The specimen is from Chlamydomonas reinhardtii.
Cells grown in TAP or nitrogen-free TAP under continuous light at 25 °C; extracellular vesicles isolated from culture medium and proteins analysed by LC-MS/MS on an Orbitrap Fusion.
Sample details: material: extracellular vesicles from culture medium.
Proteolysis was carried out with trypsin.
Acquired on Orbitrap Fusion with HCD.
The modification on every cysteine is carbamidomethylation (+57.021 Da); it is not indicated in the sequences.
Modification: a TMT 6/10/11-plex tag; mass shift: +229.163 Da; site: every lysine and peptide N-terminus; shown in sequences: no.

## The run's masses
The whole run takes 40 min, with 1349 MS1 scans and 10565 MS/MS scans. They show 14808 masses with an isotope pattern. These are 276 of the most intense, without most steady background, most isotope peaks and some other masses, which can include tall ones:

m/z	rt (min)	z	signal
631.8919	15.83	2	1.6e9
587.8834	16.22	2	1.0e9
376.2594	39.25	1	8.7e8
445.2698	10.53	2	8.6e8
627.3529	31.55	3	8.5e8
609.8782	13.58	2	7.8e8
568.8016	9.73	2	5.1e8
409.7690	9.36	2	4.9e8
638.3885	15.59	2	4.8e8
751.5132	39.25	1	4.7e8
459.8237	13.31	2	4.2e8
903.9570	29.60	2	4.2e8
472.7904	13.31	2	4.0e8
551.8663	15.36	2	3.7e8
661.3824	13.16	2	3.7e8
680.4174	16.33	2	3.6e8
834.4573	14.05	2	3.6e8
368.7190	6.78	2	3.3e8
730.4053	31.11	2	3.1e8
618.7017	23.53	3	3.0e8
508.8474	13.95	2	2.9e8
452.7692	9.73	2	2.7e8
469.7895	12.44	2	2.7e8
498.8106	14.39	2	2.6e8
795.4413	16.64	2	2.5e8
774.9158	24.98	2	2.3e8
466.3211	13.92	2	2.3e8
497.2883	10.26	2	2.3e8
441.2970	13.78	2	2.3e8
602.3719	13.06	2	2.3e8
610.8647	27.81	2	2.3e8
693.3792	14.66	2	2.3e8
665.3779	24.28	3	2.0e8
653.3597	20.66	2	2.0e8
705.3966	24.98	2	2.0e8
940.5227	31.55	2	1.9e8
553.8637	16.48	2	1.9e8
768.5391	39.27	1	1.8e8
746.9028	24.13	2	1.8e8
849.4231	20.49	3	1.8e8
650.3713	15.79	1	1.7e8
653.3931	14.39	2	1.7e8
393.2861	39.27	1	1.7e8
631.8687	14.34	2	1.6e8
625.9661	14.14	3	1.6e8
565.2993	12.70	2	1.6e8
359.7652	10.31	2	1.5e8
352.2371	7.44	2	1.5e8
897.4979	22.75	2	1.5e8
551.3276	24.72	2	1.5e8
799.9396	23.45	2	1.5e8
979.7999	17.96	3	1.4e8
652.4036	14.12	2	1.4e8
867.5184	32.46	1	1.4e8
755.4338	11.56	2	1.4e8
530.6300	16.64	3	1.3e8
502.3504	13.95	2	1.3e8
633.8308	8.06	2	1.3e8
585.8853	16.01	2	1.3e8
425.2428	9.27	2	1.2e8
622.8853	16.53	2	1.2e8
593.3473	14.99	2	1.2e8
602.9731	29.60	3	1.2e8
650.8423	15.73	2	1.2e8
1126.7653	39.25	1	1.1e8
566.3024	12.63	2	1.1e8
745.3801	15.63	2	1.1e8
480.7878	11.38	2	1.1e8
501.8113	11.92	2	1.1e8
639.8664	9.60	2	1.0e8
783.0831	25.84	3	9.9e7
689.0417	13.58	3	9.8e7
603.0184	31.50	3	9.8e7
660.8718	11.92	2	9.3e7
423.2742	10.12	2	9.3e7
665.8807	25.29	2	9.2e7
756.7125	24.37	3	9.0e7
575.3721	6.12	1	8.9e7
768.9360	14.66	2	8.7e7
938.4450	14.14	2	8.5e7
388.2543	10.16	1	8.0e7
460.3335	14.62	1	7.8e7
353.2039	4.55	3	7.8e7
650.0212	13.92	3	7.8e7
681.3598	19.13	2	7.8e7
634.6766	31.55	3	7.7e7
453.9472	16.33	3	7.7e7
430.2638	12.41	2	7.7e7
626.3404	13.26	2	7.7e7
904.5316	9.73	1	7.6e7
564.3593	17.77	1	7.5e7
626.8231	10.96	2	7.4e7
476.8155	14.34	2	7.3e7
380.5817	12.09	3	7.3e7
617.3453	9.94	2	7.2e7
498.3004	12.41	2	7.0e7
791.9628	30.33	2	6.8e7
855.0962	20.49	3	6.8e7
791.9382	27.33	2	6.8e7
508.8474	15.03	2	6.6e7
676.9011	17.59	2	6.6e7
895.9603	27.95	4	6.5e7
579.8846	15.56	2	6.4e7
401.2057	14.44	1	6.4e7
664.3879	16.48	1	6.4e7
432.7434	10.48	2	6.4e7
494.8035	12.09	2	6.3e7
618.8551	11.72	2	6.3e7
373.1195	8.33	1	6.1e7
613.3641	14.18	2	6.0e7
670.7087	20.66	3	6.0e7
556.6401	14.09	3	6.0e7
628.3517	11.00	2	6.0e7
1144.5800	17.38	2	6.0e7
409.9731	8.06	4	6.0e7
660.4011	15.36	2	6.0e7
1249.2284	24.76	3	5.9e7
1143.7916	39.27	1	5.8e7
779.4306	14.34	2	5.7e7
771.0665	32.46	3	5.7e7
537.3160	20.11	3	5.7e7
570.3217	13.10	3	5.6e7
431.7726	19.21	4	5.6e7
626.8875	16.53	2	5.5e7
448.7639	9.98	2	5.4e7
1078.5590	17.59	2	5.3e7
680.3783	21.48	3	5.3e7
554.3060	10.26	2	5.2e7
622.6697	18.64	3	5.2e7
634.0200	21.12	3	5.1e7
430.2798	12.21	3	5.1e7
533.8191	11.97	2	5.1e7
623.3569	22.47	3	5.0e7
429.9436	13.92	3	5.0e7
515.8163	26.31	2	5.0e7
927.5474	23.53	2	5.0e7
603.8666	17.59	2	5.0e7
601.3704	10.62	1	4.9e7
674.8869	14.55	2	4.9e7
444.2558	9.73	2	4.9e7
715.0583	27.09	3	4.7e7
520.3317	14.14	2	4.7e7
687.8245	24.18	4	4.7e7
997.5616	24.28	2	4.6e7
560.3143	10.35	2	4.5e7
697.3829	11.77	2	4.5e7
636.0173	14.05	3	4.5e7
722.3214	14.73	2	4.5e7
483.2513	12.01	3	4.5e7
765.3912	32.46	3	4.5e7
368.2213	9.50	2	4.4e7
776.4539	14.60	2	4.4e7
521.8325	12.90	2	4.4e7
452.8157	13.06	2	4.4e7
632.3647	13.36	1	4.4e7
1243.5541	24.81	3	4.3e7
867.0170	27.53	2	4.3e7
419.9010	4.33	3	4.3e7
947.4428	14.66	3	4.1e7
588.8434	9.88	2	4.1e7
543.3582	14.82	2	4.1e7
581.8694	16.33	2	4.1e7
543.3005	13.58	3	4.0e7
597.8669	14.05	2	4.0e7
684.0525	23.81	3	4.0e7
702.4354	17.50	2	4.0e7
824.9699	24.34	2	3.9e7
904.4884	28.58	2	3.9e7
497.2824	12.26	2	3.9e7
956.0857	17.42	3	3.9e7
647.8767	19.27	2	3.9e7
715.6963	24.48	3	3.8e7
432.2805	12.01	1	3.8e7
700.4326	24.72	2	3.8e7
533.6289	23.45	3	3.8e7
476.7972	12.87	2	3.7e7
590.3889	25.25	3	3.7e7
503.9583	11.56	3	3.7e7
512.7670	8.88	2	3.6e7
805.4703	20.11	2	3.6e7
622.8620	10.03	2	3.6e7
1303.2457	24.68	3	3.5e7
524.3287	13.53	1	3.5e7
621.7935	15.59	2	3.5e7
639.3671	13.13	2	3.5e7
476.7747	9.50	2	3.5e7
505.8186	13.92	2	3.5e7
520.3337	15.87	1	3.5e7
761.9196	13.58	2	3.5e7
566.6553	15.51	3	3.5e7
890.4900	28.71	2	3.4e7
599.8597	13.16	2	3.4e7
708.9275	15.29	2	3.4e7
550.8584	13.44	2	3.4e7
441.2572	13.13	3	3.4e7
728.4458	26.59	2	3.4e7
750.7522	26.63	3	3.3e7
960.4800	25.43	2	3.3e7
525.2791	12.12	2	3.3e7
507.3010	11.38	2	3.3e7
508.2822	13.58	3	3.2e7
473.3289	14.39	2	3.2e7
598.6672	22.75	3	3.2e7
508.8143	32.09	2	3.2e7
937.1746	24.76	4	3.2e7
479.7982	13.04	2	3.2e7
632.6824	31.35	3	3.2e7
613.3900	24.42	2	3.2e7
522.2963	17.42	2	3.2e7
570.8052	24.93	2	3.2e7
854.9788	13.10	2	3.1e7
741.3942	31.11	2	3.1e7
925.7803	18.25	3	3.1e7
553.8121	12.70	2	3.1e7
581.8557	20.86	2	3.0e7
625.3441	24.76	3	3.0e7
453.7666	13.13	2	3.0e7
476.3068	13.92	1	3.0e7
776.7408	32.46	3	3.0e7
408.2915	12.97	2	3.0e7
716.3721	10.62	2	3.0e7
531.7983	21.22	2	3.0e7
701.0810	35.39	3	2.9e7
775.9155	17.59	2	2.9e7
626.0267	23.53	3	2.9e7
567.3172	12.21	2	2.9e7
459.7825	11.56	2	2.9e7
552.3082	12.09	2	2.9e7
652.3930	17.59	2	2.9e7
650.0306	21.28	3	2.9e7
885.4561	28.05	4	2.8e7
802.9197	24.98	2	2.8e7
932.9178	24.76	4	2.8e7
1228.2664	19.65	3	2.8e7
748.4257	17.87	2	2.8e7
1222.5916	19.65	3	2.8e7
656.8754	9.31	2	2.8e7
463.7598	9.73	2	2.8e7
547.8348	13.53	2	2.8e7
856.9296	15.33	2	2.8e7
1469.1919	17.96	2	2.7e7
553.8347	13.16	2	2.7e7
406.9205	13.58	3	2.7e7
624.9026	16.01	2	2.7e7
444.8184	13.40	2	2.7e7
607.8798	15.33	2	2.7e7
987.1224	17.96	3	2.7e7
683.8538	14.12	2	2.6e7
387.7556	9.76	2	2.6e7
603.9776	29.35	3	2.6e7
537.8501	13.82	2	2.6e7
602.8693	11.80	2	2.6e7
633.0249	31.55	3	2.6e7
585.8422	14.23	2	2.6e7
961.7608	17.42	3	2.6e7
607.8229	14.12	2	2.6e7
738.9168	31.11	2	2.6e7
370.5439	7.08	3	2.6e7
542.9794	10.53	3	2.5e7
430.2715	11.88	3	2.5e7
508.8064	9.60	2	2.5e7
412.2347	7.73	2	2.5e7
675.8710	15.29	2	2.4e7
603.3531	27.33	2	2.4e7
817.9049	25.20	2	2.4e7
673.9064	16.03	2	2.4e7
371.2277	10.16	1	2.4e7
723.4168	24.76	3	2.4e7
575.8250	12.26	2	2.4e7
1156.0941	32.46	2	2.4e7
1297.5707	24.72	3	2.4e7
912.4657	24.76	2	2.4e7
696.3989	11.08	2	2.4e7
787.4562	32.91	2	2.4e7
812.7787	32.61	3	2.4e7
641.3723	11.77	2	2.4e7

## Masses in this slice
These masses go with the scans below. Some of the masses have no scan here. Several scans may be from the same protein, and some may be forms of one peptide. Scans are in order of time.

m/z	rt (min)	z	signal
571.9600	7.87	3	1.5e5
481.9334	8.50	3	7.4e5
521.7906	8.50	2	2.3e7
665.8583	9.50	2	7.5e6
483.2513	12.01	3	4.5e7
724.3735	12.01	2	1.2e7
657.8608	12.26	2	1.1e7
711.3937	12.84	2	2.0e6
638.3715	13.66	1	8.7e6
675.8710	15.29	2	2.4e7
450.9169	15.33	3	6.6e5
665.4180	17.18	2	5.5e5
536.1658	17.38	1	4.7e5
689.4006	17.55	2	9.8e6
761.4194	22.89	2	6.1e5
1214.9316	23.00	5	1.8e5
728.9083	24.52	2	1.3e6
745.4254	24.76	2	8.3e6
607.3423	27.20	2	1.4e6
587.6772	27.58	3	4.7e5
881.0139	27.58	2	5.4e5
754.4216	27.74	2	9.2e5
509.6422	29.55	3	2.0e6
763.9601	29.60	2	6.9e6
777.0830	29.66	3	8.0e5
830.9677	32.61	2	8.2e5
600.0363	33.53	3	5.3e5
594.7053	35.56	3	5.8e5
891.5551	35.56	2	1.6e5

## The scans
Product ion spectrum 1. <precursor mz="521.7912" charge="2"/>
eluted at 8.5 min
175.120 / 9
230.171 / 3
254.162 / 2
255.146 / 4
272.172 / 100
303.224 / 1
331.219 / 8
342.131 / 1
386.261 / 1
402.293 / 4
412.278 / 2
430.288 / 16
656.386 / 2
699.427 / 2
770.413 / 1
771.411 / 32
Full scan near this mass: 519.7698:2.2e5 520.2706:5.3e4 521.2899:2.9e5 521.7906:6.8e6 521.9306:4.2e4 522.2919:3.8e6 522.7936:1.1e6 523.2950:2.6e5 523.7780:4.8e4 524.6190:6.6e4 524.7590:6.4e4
What it could be:
- TVPEDPR: 0.99
Annotation: 272.172 [y2+] | 771.411 [b5+] | 430.288 [b2+] | 175.120 [y1+] | 331.219 [b1+] | 255.146 [y2-NH3+] | 402.293 [a2+] | 230.171 [intact tag] | 254.162 [y2-H2O+] | 656.386 [b4+] | 412.278 [b2-H2O+] | 342.131 [PED internal] | 303.224 [a1+]

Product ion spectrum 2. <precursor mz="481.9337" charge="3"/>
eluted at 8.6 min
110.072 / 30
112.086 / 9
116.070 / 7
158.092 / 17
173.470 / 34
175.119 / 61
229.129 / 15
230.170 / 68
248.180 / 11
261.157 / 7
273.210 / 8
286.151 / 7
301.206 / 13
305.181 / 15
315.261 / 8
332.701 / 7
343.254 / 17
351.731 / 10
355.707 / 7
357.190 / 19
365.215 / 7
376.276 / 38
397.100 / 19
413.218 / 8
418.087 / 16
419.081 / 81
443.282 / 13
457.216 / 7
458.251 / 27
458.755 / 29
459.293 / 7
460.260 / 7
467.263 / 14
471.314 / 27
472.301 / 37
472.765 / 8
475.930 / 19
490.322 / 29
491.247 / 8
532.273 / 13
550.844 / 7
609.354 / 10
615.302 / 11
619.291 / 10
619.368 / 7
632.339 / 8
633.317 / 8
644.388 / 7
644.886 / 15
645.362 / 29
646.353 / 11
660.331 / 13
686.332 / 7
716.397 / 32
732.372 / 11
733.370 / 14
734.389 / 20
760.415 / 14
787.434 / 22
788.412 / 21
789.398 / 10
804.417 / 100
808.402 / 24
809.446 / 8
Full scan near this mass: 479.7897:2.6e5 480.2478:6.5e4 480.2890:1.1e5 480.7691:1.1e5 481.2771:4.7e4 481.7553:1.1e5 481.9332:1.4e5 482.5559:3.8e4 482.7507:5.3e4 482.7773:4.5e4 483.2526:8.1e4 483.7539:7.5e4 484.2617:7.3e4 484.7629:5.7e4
What it could be:
- LEHTDENK: 0.99
Annotation: 230.170 [intact tag] | 376.276 [y1+] | 472.301 [b2+] | 110.072 [immonium H] | 490.322 [y2+] | 734.389 [y4+] | 475.930 [precursor-H2O+++] | 343.254 [b1+] | 305.181 [b3++] | 609.354 [b3+] | 413.218 [b5++] | 315.261 [a1+] | 619.368 [y3+] | 355.707 [b4++]

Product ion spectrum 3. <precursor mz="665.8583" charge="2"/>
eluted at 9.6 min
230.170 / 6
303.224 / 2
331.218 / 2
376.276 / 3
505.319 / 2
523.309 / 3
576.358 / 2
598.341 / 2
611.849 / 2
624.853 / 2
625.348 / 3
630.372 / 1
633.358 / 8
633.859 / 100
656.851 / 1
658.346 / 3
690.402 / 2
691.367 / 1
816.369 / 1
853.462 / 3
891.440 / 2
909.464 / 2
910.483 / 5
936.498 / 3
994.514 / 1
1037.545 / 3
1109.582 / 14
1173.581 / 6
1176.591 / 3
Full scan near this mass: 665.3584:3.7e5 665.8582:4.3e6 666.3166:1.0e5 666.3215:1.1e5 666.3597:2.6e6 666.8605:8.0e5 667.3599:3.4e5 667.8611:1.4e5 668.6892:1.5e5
What it could be:
- TM[+15.9949]YNAEK: 0.90
Annotation: 633.859 [precursor-CH4SO++] | 230.170 [intact tag] | 936.498 [y6-CH4SO+] | 376.276 [y1+] | 853.462 [y5+] | 891.440 [b6-CH4SO+] | 331.218 [b1+] | 690.402 [y4+] | 303.224 [a1+] | 576.358 [y3+] | 505.319 [y2+] | 656.851 [precursor-H2O++] | 691.367 [b4-CH4SO+]

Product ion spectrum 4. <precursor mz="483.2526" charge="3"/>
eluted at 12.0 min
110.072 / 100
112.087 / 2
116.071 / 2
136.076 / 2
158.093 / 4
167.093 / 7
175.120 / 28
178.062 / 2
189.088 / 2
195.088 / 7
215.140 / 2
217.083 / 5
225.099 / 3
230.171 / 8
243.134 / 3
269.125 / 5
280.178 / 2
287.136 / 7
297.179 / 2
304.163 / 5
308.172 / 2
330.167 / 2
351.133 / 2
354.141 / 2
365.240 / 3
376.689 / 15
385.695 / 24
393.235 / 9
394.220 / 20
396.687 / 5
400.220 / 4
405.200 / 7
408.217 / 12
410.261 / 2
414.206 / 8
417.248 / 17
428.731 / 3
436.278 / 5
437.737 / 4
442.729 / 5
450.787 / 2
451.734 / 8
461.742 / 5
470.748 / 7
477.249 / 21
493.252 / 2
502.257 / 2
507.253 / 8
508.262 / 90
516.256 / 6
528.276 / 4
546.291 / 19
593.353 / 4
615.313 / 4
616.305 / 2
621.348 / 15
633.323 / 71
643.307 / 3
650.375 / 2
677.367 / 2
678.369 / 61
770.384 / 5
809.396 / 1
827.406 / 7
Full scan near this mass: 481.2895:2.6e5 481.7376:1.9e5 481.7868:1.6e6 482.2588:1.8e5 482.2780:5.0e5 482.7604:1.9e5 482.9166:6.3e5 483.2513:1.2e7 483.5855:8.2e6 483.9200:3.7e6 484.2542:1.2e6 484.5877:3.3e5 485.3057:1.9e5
What it could be:
- YDIGHSEIER: 0.99
Annotation: 110.072 [immonium H] | 508.262 [b2+] | 633.323 [y5+] | 678.369 [b4+] | 175.120 [y1+] | 385.695 [y6++] | 477.249 [precursor-H2O+++] | 546.291 [y4+] | 417.248 [y3+] | 376.689 [y6-H2O++] | 621.348 [b3+] | 408.217 [b5++] | 393.235 [b1+] | 507.253 [b7-H2O++] | 414.206 [y7++] | 230.171 [intact tag] | 451.734 [b6++] | 195.088 [GH internal] | 167.093 [GH-CO internal] | 405.200 [y7-H2O++] | 287.136 [y2-NH3+] | 827.406 [y7+] | 470.748 [y8++] | 516.256 [b7++] | 461.742 [y8-H2O++] | 304.163 [y2+] | 217.083 [SE internal] | 442.729 [b6-H2O++] | 770.384 [y6+] | 528.276 [y4-H2O+] | 615.313 [y5-H2O+] | 158.093 [y1-NH3+] | 593.353 [a3+] | 400.220 [y3-NH3+] | 365.240 [a1+] | 225.099 [HS internal] | 243.134 [EI internal] | 136.076 [immonium Y] | 330.167 [SEI internal] | 308.172 [IGH internal] | 215.140 [EI-CO internal] | 112.087 [immonium R-NH3] | 354.141 [HSE internal] | 650.375 [a4+] | 189.088 [SE-CO internal] | 809.396 [y7-H2O+]

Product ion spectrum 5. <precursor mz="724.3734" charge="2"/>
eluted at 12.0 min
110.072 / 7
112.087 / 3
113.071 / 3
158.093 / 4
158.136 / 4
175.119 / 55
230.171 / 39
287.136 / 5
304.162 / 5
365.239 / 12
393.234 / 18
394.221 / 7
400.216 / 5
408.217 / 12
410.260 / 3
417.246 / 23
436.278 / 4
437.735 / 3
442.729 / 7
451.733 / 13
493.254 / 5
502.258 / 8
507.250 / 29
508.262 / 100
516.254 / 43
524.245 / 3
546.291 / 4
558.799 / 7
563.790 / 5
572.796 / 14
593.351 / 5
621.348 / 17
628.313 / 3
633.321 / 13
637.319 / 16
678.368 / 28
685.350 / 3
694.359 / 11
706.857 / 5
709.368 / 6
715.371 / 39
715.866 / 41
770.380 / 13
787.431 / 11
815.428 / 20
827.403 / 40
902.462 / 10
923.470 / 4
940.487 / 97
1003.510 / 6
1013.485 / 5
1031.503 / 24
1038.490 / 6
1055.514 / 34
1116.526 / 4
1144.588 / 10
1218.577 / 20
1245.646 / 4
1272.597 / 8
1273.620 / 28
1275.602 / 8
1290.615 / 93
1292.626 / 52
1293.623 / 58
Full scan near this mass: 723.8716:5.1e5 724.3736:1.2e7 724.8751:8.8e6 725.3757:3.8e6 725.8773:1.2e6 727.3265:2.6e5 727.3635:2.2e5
Same neutral mass as scan 4, in a different charge state and at about the same time. The peaks in common include scan 4's b7++, y1+, y2+, y3+, y4+, y5+, y6+ and y7+.
What it could be:
- YDIGHSEIER: 0.99
Annotation: 508.262 [b2+] | 940.487 [y8+] | 175.119 [y1+] | 516.254 [b7++] | 715.866 [precursor-NH3++] | 827.403 [y7+] | 230.171 [intact tag] | 715.371 [precursor-H2O++] | 1055.514 [y9+] | 507.250 [b7-H2O++] | 678.368 [b4+] | 1273.620 [b9+] | 1031.503 [b7+] | 417.246 [y3+] | 815.428 [b5+] | 393.234 [b1+] | 621.348 [b3+] | 637.319 [b9++] | 572.796 [b8++] | 633.321 [y5+] | 451.733 [b6++] | 770.380 [y6+] | 365.239 [a1+] | 408.217 [b5++] | 787.431 [a5+] | 1144.588 [b8+] | 902.462 [b6+] | 442.729 [b6-H2O++] | 110.072 [immonium H] | 1003.510 [a7+] | 1038.490 [y9-NH3+] | 1013.485 [b7-H2O+] | 287.136 [y2-NH3+] | 304.162 [y2+] | 593.351 [a3+] | 563.790 [b8-H2O++] | 400.216 [y3-NH3+] | 546.291 [y4+] | 158.093 [y1-NH3+] | 628.313 [b9-H2O++] | 112.087 [immonium R-NH3]

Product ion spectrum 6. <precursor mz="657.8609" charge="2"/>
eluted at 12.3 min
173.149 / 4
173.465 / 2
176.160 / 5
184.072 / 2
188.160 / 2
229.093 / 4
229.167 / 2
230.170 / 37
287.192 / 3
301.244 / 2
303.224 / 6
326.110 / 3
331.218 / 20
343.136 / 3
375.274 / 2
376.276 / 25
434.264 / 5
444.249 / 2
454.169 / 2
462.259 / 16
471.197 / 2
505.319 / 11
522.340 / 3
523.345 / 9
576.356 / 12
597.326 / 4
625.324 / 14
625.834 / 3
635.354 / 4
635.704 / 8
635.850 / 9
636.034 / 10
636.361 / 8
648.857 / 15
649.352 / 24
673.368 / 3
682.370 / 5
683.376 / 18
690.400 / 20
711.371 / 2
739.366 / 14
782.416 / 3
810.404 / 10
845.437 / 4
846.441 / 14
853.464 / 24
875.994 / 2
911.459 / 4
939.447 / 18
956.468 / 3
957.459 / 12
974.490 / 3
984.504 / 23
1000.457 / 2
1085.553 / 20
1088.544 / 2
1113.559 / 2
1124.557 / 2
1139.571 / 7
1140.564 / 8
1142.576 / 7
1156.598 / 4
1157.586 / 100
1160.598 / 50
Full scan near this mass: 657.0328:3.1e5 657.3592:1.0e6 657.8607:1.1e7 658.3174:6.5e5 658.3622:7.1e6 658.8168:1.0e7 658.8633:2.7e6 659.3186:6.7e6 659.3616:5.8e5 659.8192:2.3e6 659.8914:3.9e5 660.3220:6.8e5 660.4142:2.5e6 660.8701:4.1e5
Relative to scan 3, this peptide measures about 15.99 Da lighter. Recurring here: scan 3's b1+, y1+, y2+, y3+, y4+ and y5+.
What it could be:
- TMYNAEK: 0.99
Annotation: 230.170 [intact tag] | 376.276 [y1+] | 853.464 [y5+] | 649.352 [precursor-NH3++] | 984.504 [y6+] | 690.400 [y4+] | 331.218 [b1+] | 939.447 [b6+] | 462.259 [b2+] | 648.857 [precursor-H2O++] | 739.366 [b4+] | 625.324 [b3+] | 576.356 [y3+] | 505.319 [y2+] | 810.404 [b5+] | 303.224 [a1+] | 434.264 [a2+] | 597.326 [a3+] | 673.368 [y4-NH3+] | 444.249 [b2-H2O+] | 711.371 [a4+]

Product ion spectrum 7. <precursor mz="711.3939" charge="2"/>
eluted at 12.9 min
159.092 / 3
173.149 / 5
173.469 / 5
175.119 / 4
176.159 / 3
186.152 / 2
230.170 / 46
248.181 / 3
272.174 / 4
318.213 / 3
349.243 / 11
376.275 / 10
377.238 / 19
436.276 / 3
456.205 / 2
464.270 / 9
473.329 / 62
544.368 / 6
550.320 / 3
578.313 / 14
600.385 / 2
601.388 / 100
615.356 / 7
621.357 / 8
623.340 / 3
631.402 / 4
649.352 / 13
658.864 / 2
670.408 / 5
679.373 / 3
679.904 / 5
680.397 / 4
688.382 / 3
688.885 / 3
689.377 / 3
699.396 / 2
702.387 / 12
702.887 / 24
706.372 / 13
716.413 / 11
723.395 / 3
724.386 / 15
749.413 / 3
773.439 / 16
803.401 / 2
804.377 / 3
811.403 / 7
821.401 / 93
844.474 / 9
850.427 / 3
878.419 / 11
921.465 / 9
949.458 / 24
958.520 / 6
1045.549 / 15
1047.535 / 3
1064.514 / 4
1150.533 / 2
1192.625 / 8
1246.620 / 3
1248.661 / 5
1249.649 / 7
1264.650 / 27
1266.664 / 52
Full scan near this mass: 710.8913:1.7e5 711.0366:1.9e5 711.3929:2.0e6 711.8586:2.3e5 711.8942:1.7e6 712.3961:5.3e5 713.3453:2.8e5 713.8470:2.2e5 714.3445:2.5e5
What it could be:
- FSNAGN[+0.9840]GAPK: 0.99
Annotation: 601.388 [y4+] | 821.401 [b6+] | 473.329 [y2+] | 230.170 [intact tag] | 702.887 [precursor-NH3++] | 949.458 [b8+] | 377.238 [b1+] | 773.439 [y6+] | 1045.549 [y9+] | 578.313 [b3+] | 706.372 [b5+] | 649.352 [b4+] | 702.387 [precursor-H2O++] | 878.419 [b7+] | 716.413 [y5+] | 349.243 [a1+] | 376.275 [y1+] | 844.474 [y7+] | 464.270 [b2+] | 921.465 [a8+] | 621.357 [a4+] | 958.520 [y8+] | 544.368 [y3+] | 436.276 [a2+] | 550.320 [a3+] | 804.377 [b6-NH3+] | 850.427 [a7+]

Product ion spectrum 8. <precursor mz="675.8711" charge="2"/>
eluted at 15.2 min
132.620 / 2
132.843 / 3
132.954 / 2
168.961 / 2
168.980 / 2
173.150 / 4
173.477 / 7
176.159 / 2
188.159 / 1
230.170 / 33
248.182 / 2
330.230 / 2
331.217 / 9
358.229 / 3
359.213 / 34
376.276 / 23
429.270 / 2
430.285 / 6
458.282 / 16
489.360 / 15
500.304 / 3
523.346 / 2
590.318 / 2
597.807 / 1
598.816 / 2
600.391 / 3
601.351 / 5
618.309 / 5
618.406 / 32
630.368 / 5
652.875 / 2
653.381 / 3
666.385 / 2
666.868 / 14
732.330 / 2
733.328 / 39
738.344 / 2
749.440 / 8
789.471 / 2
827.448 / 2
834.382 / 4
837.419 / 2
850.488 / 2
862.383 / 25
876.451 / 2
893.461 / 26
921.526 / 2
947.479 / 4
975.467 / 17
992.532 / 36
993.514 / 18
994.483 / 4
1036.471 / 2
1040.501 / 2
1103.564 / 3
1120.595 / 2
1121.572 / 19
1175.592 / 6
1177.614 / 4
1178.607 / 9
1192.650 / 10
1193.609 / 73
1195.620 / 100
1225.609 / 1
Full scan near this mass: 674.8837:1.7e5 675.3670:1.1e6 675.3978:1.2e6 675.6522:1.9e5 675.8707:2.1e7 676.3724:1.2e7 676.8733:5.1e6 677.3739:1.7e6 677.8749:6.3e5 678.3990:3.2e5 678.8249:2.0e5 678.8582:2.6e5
What it could be:
- EVCDELK: 0.98
Annotation: 992.532 [y6+] | 359.213 [b1+] | 230.170 [intact tag] | 618.406 [y3+] | 893.461 [y5+] | 862.383 [b5+] | 376.276 [y1+] | 975.467 [b6+] | 458.282 [b2+] | 489.360 [y2+] | 666.868 [precursor-H2O++] | 331.217 [a1+] | 430.285 [a2+] | 618.309 [b3+] | 834.382 [a5+] | 600.391 [y3-H2O+] | 590.318 [a3+]

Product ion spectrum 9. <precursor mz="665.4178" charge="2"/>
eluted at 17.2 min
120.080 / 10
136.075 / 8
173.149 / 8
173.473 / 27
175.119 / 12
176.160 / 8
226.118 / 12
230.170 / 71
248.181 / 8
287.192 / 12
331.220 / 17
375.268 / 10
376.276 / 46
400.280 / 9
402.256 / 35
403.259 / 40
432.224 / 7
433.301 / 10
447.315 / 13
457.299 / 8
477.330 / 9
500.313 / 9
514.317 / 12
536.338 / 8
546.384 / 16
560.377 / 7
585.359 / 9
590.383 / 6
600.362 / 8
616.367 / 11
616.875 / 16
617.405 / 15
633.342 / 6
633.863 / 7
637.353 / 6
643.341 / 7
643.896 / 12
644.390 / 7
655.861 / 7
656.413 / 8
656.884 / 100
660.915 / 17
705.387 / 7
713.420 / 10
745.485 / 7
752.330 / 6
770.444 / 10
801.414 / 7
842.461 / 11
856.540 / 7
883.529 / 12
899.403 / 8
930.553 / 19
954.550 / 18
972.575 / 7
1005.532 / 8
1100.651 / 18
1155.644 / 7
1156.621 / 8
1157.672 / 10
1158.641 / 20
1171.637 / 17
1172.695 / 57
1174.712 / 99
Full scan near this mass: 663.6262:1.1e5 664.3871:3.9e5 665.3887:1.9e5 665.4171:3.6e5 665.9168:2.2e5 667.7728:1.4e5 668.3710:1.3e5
What it could be:
- GLGGAQGLAK: 0.98
Annotation: 230.170 [intact tag] | 376.276 [y1+] | 930.553 [y8+] | 954.550 [b9+] | 447.315 [y2+] | 514.317 [b4+] | 287.192 [b1+] | 883.529 [b8+] | 770.444 [b7+] | 713.420 [b6+] | 400.280 [b2+] | 585.359 [b5+] | 457.299 [b3+] | 656.413 [precursor-H2O++] | 745.485 [y5+]

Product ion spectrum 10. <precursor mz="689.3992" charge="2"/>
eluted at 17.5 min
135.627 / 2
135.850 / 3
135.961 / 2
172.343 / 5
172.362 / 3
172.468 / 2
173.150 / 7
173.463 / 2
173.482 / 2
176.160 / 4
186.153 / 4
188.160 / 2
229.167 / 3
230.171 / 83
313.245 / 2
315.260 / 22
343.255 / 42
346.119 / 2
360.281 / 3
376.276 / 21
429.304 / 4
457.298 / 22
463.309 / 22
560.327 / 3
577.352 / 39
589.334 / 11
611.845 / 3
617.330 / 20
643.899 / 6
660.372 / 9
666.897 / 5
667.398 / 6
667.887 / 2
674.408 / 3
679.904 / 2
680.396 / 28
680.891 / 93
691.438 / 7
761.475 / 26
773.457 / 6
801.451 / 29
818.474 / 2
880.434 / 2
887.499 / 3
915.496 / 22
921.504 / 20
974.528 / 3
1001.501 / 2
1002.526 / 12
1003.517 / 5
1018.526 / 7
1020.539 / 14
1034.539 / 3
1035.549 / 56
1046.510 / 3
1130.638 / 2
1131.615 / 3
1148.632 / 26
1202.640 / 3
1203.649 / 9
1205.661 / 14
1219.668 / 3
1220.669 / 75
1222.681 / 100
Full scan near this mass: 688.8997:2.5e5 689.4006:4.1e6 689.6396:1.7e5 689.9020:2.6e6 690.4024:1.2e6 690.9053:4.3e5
What it could be:
- LNCALNSK: 0.98
Annotation: 680.891 [precursor-NH3++] | 230.171 [intact tag] | 1035.549 [y7+] | 343.255 [b1+] | 577.352 [y3+] | 801.451 [b5+] | 680.396 [precursor-H2O++] | 761.475 [y5+] | 457.298 [b2+] | 463.309 [y2+] | 315.260 [a1+] | 915.496 [b6+] | 376.276 [y1+] | 921.504 [y6+] | 617.330 [b3+] | 1002.526 [b7+] | 589.334 [a3+] | 1018.526 [y7-NH3+] | 773.457 [a5+] | 429.304 [a2+] | 560.327 [y3-NH3+] | 887.499 [a6+] | 974.528 [a7+] | 346.119 [NCA internal]

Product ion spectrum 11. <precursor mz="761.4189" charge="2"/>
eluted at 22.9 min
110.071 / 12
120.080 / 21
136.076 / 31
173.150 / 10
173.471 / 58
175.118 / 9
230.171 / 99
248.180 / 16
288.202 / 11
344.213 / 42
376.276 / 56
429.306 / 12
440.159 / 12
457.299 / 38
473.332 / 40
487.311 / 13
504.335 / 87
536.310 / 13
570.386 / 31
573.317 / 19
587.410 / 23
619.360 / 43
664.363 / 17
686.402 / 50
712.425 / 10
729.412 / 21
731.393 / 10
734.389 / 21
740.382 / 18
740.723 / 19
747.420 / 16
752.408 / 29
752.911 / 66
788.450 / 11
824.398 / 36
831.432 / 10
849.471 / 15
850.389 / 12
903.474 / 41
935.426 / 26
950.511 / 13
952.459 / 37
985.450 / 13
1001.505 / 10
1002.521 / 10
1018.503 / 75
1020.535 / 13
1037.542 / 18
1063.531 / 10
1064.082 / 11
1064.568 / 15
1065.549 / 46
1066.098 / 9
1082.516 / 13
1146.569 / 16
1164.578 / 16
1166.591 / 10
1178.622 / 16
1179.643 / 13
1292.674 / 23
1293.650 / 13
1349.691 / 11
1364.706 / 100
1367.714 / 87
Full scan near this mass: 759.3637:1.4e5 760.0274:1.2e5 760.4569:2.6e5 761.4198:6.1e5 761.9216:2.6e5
What it could be:
- NLLW[+31.9898]DDQK: 0.90
Annotation: 230.171 [intact tag] | 504.335 [y2+] | 1018.503 [b6+] | 752.911 [precursor-NH3++] | 376.276 [y1+] | 1065.549 [y6+] | 619.360 [y3+] | 344.213 [b1+] | 903.474 [b5+] | 457.299 [b2+] | 952.459 [y5+] | 570.386 [b3+] | 752.408 [precursor-H2O++] | 935.426 [y5-NH3+] | 734.389 [y4+] | 1146.569 [b7+] | 1178.622 [y7+] | 487.311 [y2-NH3+] | 429.306 [a2+] | 788.450 [b4+]

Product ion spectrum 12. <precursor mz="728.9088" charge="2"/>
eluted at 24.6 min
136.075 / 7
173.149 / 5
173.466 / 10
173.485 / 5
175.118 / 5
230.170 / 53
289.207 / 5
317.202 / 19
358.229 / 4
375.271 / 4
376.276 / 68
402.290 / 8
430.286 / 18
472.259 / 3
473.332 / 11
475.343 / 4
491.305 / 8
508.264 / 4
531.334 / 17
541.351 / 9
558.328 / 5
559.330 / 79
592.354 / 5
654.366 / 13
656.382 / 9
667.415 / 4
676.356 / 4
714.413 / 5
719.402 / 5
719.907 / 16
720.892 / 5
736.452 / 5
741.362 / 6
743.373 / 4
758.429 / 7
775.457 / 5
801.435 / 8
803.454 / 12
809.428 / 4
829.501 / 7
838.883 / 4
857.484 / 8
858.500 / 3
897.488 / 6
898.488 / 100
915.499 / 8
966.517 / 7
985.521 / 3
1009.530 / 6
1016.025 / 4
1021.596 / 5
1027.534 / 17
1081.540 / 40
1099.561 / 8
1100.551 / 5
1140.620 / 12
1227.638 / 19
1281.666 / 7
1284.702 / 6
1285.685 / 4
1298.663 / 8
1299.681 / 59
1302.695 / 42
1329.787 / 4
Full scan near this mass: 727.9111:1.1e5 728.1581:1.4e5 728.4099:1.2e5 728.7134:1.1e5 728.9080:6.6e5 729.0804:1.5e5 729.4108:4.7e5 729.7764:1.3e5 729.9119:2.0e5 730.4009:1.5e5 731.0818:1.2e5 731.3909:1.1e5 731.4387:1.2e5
What it could be:
- SLEPFYDK: 0.99
Annotation: 898.488 [y5+] | 559.330 [b3+] | 376.276 [y1+] | 230.170 [intact tag] | 1081.540 [b7+] | 317.202 [b1+] | 430.286 [b2+] | 1027.534 [y6+] | 531.334 [a3+] | 719.907 [precursor-H2O++] | 654.366 [y3+] | 803.454 [b5+] | 1140.620 [y7+] | 656.382 [b4+] | 801.435 [y4+] | 491.305 [y2+] | 402.290 [a2+] | 966.517 [b6+] | 136.075 [immonium Y] | 1009.530 [y6-H2O+] | 289.207 [a1+] | 775.457 [a5+]

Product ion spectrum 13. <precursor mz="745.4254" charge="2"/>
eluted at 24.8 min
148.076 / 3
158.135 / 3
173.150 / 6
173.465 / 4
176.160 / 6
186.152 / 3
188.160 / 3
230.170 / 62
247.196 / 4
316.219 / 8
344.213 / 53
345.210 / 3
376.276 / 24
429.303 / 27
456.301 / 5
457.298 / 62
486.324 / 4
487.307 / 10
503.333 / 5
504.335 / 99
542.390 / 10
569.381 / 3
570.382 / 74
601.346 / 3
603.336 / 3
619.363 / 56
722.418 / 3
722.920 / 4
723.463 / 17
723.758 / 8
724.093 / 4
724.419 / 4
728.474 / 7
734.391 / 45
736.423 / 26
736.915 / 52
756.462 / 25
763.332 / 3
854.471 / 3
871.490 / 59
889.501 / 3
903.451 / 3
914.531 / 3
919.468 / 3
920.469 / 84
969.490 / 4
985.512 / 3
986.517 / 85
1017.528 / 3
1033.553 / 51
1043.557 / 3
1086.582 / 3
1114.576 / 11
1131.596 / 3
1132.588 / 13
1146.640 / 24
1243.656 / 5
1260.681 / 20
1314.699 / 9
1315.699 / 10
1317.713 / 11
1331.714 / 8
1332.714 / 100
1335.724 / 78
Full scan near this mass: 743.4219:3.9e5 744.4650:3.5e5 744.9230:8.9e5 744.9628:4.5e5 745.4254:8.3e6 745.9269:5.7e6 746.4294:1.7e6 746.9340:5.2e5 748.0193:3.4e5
Compared with scan 11, this peptide measures about 31.99 Da lighter. Shared peaks include that scan's b1+, b2+, b3+, y1+, y2+, y3+ and y4+. Moved by the same mass: that scan's b4+ to 756.462, b5+ to 871.490, b6+ to 986.517, b7+ to 1114.576, y5+ to 920.469.
What it could be:
- NLLWDDQK: 0.99
Annotation: 504.335 [y2+] | 986.517 [b6+] | 920.469 [y5+] | 570.382 [b3+] | 230.170 [intact tag] | 457.298 [b2+] | 871.490 [b5+] | 619.363 [y3+] | 344.213 [b1+] | 736.915 [precursor-NH3++] | 1033.553 [y6+] | 734.391 [y4+] | 429.303 [a2+] | 736.423 [precursor-H2O++] | 756.462 [b4+] | 376.276 [y1+] | 1146.640 [y7+] | 1114.576 [b7+] | 542.390 [a3+] | 487.307 [y2-NH3+] | 316.219 [a1+] | 486.324 [y2-H2O+] | 969.490 [b6-NH3+] | 601.346 [y3-H2O+] | 1086.582 [a7+] | 903.451 [y5-NH3+]

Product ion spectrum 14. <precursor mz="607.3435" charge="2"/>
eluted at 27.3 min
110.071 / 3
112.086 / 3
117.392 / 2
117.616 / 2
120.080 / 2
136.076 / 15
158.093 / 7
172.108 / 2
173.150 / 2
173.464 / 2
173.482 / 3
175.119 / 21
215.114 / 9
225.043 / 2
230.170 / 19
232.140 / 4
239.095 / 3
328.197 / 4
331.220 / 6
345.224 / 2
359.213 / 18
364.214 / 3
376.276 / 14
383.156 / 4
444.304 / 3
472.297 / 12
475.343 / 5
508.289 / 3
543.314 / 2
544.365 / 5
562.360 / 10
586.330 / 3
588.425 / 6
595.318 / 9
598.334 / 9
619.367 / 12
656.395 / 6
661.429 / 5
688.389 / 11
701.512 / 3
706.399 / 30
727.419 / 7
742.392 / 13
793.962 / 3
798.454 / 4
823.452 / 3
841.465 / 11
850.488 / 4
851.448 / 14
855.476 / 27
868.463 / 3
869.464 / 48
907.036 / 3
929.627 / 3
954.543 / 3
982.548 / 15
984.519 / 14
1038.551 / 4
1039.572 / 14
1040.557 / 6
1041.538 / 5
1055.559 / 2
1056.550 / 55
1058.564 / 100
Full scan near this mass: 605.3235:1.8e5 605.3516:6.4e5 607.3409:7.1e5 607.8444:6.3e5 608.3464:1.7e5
What it could be:
- ELFSYIGR: 0.99
Annotation: 869.464 [b5+] | 706.399 [b4+] | 855.476 [y7+] | 175.119 [y1+] | 230.170 [intact tag] | 359.213 [b1+] | 982.548 [b6+] | 136.076 [immonium Y] | 1039.572 [b7+] | 851.448 [b5-H2O+] | 742.392 [y6+] | 472.297 [b2+] | 619.367 [b3+] | 688.389 [b4-H2O+] | 841.465 [a5+] | 215.114 [y2-NH3+] | 598.334 [precursor-H2O++] | 595.318 [y5+] | 158.093 [y1-NH3+] | 331.220 [a1+] | 328.197 [y3-NH3+] | 232.140 [y2+] | 112.086 [immonium R-NH3] | 444.304 [a2+] | 508.289 [y4+] | 345.224 [y3+] | 120.080 [immonium F]

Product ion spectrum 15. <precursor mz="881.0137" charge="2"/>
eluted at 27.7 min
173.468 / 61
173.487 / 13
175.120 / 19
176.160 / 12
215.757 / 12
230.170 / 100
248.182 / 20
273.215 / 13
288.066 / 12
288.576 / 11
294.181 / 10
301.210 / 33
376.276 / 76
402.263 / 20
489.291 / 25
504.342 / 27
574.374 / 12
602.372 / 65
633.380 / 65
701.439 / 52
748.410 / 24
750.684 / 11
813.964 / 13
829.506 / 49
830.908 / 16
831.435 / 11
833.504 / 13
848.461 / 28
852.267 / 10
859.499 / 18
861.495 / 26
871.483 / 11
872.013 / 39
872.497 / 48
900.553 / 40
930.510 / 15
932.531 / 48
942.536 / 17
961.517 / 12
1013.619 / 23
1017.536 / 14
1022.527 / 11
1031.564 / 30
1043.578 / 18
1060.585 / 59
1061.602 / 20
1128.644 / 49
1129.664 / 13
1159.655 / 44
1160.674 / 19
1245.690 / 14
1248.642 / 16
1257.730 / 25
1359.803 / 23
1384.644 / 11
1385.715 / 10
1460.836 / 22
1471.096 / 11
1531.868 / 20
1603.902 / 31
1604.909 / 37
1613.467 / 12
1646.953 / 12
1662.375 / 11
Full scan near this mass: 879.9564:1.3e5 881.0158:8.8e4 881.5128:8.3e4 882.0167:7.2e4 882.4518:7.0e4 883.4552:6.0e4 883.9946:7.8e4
What it could be:
- ATSLVQALDEQK: 0.99
Annotation: 230.170 [intact tag] | 376.276 [y1+] | 602.372 [b4+] | 633.380 [y3+] | 1060.585 [y7+] | 701.439 [b5+] | 1128.644 [b9+] | 829.506 [b6+] | 872.497 [precursor-NH3++] | 932.531 [y6+] | 1159.655 [y8+] | 900.553 [b7+] | 872.013 [precursor-H2O++] | 301.210 [b1+] | 504.342 [y2+] | 861.495 [y5+] | 489.291 [b3+] | 748.410 [y4+] | 1013.619 [b8+] | 1359.803 [y10+] | 1460.836 [y11+] | 402.263 [b2+] | 1043.578 [y7-NH3+] | 273.215 [a1+]

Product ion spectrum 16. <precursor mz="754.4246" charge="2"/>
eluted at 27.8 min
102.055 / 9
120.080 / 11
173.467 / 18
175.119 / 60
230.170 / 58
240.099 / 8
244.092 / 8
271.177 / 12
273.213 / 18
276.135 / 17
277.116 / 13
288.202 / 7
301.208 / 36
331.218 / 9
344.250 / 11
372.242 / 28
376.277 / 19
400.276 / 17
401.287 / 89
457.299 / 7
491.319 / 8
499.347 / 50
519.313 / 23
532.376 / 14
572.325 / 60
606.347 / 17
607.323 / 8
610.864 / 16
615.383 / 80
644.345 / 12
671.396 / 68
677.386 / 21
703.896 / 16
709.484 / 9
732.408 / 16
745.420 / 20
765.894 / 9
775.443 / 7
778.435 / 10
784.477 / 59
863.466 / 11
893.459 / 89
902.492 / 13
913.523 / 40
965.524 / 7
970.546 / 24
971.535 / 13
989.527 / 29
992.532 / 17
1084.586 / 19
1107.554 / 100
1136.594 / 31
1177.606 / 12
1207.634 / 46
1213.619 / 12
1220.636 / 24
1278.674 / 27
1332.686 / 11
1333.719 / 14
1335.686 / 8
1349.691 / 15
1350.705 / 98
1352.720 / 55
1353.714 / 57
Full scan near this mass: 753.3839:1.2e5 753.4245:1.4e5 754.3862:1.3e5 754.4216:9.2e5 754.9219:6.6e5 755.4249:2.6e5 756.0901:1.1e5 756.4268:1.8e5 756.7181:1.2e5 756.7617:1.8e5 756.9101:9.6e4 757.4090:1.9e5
What it could be:
- AAFSATDVDLLR: 0.90
Annotation: 1107.554 [b9+] | 401.287 [y3+] | 893.459 [b7+] | 615.383 [y5+] | 175.119 [y1+] | 230.170 [intact tag] | 1207.634 [y11+] | 301.208 [b1+] | 1136.594 [y10+] | 989.527 [y9+] | 372.242 [b2+] | 1220.636 [b10+] | 519.313 [b3+] | 677.386 [b5+] | 745.420 [precursor-H2O++] | 273.213 [a1+] | 992.532 [b8+] | 606.347 [b4+] | 1333.719 [b11+] | 902.492 [y8+] | 271.177 [y2-NH3+] | 120.080 [immonium F] | 344.250 [a2+] | 778.435 [b6+] | 491.319 [a3+] | 288.202 [y2+]

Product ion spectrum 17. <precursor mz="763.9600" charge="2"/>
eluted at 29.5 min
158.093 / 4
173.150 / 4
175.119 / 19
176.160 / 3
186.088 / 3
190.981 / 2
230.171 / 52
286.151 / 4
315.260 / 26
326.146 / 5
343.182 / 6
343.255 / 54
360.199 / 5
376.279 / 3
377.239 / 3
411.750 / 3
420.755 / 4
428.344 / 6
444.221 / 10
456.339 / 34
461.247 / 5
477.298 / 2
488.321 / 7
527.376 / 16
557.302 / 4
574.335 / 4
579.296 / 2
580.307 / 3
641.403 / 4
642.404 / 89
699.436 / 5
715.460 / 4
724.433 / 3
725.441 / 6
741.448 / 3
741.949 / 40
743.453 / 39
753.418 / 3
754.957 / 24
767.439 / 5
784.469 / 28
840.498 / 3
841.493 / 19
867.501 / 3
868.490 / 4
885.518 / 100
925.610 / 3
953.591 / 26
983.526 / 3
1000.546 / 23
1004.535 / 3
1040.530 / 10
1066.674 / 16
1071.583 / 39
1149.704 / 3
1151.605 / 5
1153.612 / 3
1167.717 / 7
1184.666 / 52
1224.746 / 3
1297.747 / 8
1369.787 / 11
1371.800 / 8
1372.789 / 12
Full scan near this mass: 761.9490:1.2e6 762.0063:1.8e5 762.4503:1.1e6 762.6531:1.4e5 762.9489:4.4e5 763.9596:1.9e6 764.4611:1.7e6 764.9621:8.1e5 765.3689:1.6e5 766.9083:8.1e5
What it could be:
- LLADTPLLTGQR: 0.99
Annotation: 885.518 [y8+] | 642.404 [b4+] | 343.255 [b1+] | 230.171 [intact tag] | 1184.666 [y11+] | 1071.583 [y10+] | 743.453 [b5+] | 456.339 [b2+] | 784.469 [y7+] | 953.591 [b7+] | 315.260 [a1+] | 754.957 [precursor-H2O++] | 1000.546 [y9+] | 175.119 [y1+] | 527.376 [b3+] | 1066.674 [b8+] | 444.221 [y4-NH3+] | 1167.717 [b9+] | 725.441 [b5-H2O+] | 428.344 [a2+] | 461.247 [y4+] | 767.439 [y7-NH3+] | 360.199 [y3+] | 574.335 [y5+] | 286.151 [y2-NH3+] | 557.302 [y5-NH3+] | 715.460 [a5+] | 868.490 [y8-NH3+] | 158.093 [y1-NH3+] | 186.088 [GQ internal] | 867.501 [y8-H2O+] | 840.498 [b6+] | 983.526 [y9-NH3+] | 1149.704 [b9-H2O+] | 1224.746 [b10+]

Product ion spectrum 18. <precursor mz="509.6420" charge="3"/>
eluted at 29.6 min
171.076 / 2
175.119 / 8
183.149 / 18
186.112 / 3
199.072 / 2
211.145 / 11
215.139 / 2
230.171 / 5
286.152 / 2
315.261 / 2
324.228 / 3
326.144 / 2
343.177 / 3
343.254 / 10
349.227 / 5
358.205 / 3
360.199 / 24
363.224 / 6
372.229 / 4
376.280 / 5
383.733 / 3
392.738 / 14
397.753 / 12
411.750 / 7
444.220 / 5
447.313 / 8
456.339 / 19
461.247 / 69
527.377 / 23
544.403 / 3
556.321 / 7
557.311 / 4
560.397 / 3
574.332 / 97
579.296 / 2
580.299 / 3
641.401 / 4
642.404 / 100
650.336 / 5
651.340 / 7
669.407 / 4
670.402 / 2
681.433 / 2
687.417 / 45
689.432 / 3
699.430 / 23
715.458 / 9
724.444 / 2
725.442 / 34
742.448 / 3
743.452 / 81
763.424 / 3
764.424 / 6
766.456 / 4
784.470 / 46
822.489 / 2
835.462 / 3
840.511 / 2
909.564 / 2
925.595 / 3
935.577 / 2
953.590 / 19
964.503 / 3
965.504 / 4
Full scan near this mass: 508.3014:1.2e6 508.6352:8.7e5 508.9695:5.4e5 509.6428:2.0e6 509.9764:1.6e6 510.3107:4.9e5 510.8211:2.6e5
Same neutral mass as scan 17, at another charge and at about the same time. Shared peaks include that scan's b5+, b6+, b7+, y1+, y3+, y4+, y5+ and y7+.
What it could be:
- LLADTPLLTGQR: 0.99
Annotation: 642.404 [b4+] | 574.332 [y5+] | 743.452 [b5+] | 461.247 [y4+] | 784.470 [y7+] | 687.417 [y6+] | 725.442 [b5-H2O+] | 360.199 [y3+] | 527.377 [b3+] | 953.590 [b7+] | 456.339 [b2+] | 183.149 [PL-CO internal] | 392.738 [y7++] | 211.145 [PL internal] | 343.254 [b1+] | 715.458 [a5+] | 175.119 [y1+] | 556.321 [y5-H2O+] | 230.171 [intact tag] | 444.220 [y4-NH3+] | 766.456 [y7-H2O+] | 669.407 [y6-H2O+] | 557.311 [y5-NH3+] | 925.595 [a7+] | 343.177 [y3-NH3+] | 383.733 [y7-H2O++] | 324.228 [PLL internal] | 315.261 [a1+] | 286.152 [y2-NH3+] | 822.489 [b6-H2O+] | 935.577 [b7-H2O+] | 215.139 [LT internal] | 840.511 [b6+]

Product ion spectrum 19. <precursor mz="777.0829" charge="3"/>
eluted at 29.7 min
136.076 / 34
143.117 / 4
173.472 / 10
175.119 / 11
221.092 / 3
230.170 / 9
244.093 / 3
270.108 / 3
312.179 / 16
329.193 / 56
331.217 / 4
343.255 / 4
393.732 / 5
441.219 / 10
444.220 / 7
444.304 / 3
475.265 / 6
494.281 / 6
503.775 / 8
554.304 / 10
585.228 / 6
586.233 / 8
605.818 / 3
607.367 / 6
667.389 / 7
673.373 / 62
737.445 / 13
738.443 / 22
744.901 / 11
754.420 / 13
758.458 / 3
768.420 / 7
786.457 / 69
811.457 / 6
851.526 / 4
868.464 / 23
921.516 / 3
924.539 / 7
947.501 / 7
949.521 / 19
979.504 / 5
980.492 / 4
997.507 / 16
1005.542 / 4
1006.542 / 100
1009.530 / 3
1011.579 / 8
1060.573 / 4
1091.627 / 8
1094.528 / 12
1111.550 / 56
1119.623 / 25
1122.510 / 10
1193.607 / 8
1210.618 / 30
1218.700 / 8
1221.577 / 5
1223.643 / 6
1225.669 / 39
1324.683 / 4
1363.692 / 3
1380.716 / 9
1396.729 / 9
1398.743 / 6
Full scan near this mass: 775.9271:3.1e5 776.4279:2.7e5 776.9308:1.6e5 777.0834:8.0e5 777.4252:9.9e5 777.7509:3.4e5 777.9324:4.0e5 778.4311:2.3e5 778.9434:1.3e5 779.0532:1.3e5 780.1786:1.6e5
What it could be:
- ITGGDIYGIVNENSLIEHR: 0.99
Annotation: 1006.542 [b8+] | 786.457 [b6+] | 673.373 [b5+] | 1111.550 [y9+] | 136.076 [immonium Y] | 1210.618 [y10+] | 1119.623 [b9+] | 868.464 [y7+] | 949.521 [b7+] | 312.179 [y2+] | 997.507 [y8+] | 754.420 [y6+] | 1094.528 [y9-NH3+] | 175.119 [y1+] | 441.219 [y3+] | 554.304 [y4+] | 230.170 [intact tag] | 1380.716 [y12+] | 1091.627 [a9+] | 1218.700 [b10+] | 667.389 [y5+] | 979.504 [y8-H2O+] | 343.255 [b1+] | 1363.692 [y12-NH3+] | 605.818 [y10++] | 444.304 [b2+] | 221.092 [YG internal] | 758.458 [a6+] | 244.093 [NE internal]

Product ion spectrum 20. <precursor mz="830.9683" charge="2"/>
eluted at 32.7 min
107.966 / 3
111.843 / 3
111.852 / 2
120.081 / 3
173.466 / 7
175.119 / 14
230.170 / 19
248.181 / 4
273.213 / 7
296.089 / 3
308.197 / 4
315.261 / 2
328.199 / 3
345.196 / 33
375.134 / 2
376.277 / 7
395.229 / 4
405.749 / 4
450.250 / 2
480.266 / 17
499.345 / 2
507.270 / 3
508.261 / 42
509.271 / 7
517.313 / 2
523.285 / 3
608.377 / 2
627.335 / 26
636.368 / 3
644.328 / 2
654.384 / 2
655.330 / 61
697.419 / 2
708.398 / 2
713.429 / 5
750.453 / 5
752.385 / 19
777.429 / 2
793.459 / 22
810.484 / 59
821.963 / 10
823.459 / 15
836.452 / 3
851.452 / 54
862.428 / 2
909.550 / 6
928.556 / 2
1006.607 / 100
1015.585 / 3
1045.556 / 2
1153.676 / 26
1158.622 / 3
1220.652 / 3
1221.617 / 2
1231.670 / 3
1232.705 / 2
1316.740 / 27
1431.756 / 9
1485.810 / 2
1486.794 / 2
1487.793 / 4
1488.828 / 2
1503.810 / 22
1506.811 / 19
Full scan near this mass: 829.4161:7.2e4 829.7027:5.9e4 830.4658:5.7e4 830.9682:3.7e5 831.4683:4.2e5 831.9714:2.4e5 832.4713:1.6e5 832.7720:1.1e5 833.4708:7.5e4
What it could be:
- DYFPVPPLSAGLR: 0.99
Annotation: 1006.607 [y10+] | 655.330 [b3+] | 810.484 [y8+] | 851.452 [b5+] | 508.261 [b2+] | 345.196 [b1+] | 1316.740 [y12+] | 1153.676 [y11+] | 627.335 [a3+] | 793.459 [y8-NH3+] | 230.170 [intact tag] | 752.385 [b4+] | 480.266 [a2+] | 823.459 [a5+] | 175.119 [y1+] | 821.963 [precursor-H2O++] | 909.550 [y9+] | 713.429 [y7+] | 308.197 [PPL internal] | 395.229 [PPLS internal] | 405.749 [y8++] | 523.285 [PPLSAG internal] | 120.081 [immonium F] | 328.199 [y3-NH3+] | 1045.556 [b7+]

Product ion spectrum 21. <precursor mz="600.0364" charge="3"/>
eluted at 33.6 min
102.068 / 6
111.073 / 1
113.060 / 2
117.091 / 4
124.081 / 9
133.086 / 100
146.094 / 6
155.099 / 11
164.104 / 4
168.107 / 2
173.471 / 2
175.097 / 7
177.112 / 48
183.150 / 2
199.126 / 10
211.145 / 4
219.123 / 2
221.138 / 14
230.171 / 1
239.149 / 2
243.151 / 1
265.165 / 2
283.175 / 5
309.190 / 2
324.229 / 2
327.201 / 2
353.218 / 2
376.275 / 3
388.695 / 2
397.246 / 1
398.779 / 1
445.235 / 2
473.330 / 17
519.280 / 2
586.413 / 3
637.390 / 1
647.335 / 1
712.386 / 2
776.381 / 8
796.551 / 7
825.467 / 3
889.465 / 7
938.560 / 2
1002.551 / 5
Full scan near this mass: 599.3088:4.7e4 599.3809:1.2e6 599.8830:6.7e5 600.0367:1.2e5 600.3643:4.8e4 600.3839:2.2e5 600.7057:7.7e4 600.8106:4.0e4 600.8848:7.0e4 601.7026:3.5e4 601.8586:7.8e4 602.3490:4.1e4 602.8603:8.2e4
What it could be:
- M[+15.9949]AAQELLPLLPK: 0.99
Annotation: 473.330 [y2+] | 776.381 [b5+] | 889.465 [b6+] | 796.551 [y5+] | 1002.551 [b7+] | 376.275 [y1+] | 586.413 [y3+] | 825.467 [b6-CH4SO+] | 519.280 [b3+] | 712.386 [b5-CH4SO+] | 647.335 [b4+] | 230.171 [intact tag] | 398.779 [y5++]

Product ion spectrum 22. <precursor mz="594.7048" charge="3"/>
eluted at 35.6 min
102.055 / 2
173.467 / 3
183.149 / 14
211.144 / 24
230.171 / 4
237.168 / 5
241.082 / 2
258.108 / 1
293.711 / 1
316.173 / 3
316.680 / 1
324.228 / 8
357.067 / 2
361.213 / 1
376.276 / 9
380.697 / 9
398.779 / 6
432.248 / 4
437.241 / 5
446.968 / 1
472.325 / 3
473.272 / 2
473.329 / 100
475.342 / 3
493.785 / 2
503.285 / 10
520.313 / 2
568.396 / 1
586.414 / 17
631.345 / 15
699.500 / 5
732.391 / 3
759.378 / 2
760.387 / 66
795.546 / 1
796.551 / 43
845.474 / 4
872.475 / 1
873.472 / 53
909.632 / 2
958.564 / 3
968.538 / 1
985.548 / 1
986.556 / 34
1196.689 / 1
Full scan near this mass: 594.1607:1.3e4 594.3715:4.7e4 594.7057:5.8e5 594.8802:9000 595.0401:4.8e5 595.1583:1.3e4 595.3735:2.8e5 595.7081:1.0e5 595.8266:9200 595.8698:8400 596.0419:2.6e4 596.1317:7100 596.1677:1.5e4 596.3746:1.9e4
Compared with scan 21, this peptide measures about 15.99 Da lighter. Recurring here: that scan's y1+, y2+, y3+, y5+ and y5++. Moved by the same mass: that scan's b3+ to 503.285, b4+ to 631.345, b5+ to 760.387, b6+ to 873.472, b7+ to 986.556.
What it could be:
- MAAQELLPLLPK: 0.99
Annotation: 473.329 [y2+] | 760.387 [b5+] | 873.472 [b6+] | 796.551 [y5+] | 986.556 [b7+] | 211.144 [LP internal] | 586.414 [y3+] | 631.345 [b4+] | 183.149 [LP-CO internal] | 503.285 [b3+] | 376.276 [y1+] | 324.228 [LLP internal] | 398.779 [y5++] | 699.500 [y4+] | 237.168 [y2++] | 845.474 [a6+] | 230.171 [intact tag] | 432.248 [b2+] | 732.391 [a5+] | 958.564 [a7+] | 102.055 [immonium E] | 909.632 [y6+] | 1196.689 [b9+] | 293.711 [y3++] | 968.538 [b7-H2O+] | 361.213 [b1+] | 258.108 [QE internal]

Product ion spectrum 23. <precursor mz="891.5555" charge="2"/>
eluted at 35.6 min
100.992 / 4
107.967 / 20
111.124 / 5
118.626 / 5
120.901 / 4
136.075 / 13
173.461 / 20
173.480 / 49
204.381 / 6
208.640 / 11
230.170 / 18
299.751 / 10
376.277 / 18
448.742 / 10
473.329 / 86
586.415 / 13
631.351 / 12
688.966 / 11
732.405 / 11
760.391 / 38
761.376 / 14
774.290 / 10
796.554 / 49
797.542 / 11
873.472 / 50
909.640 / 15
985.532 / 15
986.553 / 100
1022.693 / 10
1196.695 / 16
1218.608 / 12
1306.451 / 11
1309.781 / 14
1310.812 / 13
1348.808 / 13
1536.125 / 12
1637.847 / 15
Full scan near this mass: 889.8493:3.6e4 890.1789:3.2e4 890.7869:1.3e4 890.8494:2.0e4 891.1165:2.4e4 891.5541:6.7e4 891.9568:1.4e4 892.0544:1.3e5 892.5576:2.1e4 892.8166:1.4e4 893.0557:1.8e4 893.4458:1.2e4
Same neutral mass as scan 22, at another charge and at about the same time. The peaks in common include scan 22's b6+, b7+, b9+, y1+, y2+, y3+, y5+ and y6+.
What it could be:
- MAAQELLPLLPK: 0.99
Annotation: 986.553 [b7+] | 473.329 [y2+] | 873.472 [b6+] | 796.554 [y5+] | 760.391 [b5+] | 376.277 [y1+] | 230.170 [intact tag] | 1196.695 [b9+] | 909.640 [y6+] | 1309.781 [b10+] | 586.415 [y3+] | 631.351 [b4+]

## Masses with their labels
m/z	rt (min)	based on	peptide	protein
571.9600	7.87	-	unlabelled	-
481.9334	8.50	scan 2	LEHTDENK	IFT46
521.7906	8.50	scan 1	TVPEDPR	Calcium-transporting ATPase (A0A2K3D2Z5)
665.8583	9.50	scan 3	TM[+15.9949]YNAEK	Uncharacterized protein (A8JE07)
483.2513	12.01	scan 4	YDIGHSEIER	Uncharacterized protein (A8JE07)
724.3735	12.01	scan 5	YDIGHSEIER	Uncharacterized protein (A8JE07)
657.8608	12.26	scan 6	TMYNAEK	Uncharacterized protein (A8JE07)
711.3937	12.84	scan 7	FSNAGN[+0.9840]GAPK	Uncharacterized protein (A0A2K3D9Y6)
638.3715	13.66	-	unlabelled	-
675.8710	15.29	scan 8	EVCDELK	Calcium-transporting ATPase (A0A2K3D2Z5)
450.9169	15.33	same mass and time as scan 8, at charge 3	EVCDELK	Calcium-transporting ATPase (A0A2K3D2Z5)
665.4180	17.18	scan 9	GLGGAQGLAK	Calcium-transporting ATPase (A0A2K3D2Z5)
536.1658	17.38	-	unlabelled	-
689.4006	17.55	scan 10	LNCALNSK	Calcium-transporting ATPase (A0A2K3D2Z5)
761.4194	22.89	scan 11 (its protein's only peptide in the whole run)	NLLW[+31.9898]DDQK	Uncharacterized protein (A0A2K3DBL0) (rests on one peptide)
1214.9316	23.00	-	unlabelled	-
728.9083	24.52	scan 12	SLEPFYDK	H(+)-transporting two-sector ATPase (A8I164)
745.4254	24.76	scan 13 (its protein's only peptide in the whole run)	NLLWDDQK	Uncharacterized protein (A0A2K3DBL0) (rests on one peptide)
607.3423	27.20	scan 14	ELFSYIGR	IFT46
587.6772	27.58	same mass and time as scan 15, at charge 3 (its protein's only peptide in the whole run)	ATSLVQALDEQK	SOUL heme-binding protein (A0A2K3DQW1) (rests on one peptide)
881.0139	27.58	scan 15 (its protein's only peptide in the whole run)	ATSLVQALDEQK	SOUL heme-binding protein (A0A2K3DQW1) (rests on one peptide)
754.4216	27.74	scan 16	AAFSATDVDLLR	Fungal lipase-type domain-containing protein (A0A2K3D8M6)
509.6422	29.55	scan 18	LLADTPLLTGQR	H(+)-transporting two-sector ATPase (A8I164)
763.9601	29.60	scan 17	LLADTPLLTGQR	H(+)-transporting two-sector ATPase (A8I164)
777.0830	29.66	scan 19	ITGGDIYGIVNENSLIEHR	H(+)-transporting two-sector ATPase (A8I164)
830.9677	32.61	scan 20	DYFPVPPLSAGLR	Fungal lipase-type domain-containing protein (A0A2K3D8M6)
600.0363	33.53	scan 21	M[+15.9949]AAQELLPLLPK	Calcium-transporting ATPase (A0A2K3D2Z5)
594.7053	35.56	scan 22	MAAQELLPLLPK	Calcium-transporting ATPase (A0A2K3D2Z5)
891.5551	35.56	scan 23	MAAQELLPLLPK	Calcium-transporting ATPase (A0A2K3D2Z5)

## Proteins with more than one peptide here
- Scans 1, 8, 9, 10, 21, 22 and 23: 5 peptides of Calcium-transporting ATPase (CHLRE_12g505350v5, A0A2K3D2Z5). These scans cover residues 43-52, 413-427, 638-649 and 913-919 of its 1127 residues.
- Scans 2 and 14: 2 peptides of Intraflagellar transport protein 46 (IFT46, A2T2X4). These scans cover residues 118-125 and 207-214 of its 344 residues.
- Scans 3, 4, 5 and 6: 2 peptides of Uncharacterized protein (CHLRE_05g234637v5, A8JE07). These scans cover residues 13-19 and 79-88 of its 130 residues.
- Scans 12, 17, 18 and 19: 3 peptides of H(+)-transporting two-sector ATPase (CHLRE_10g461050v5, A8I164). These scans cover residues 140-158, 214-225 and 454-461 of its 616 residues.
- Scans 16 and 20: 2 peptides of Fungal lipase-type domain-containing protein (CHLRE_11g480250v5, A0A2K3D8M6). These scans cover residues 331-342 and 434-446 of its 663 residues.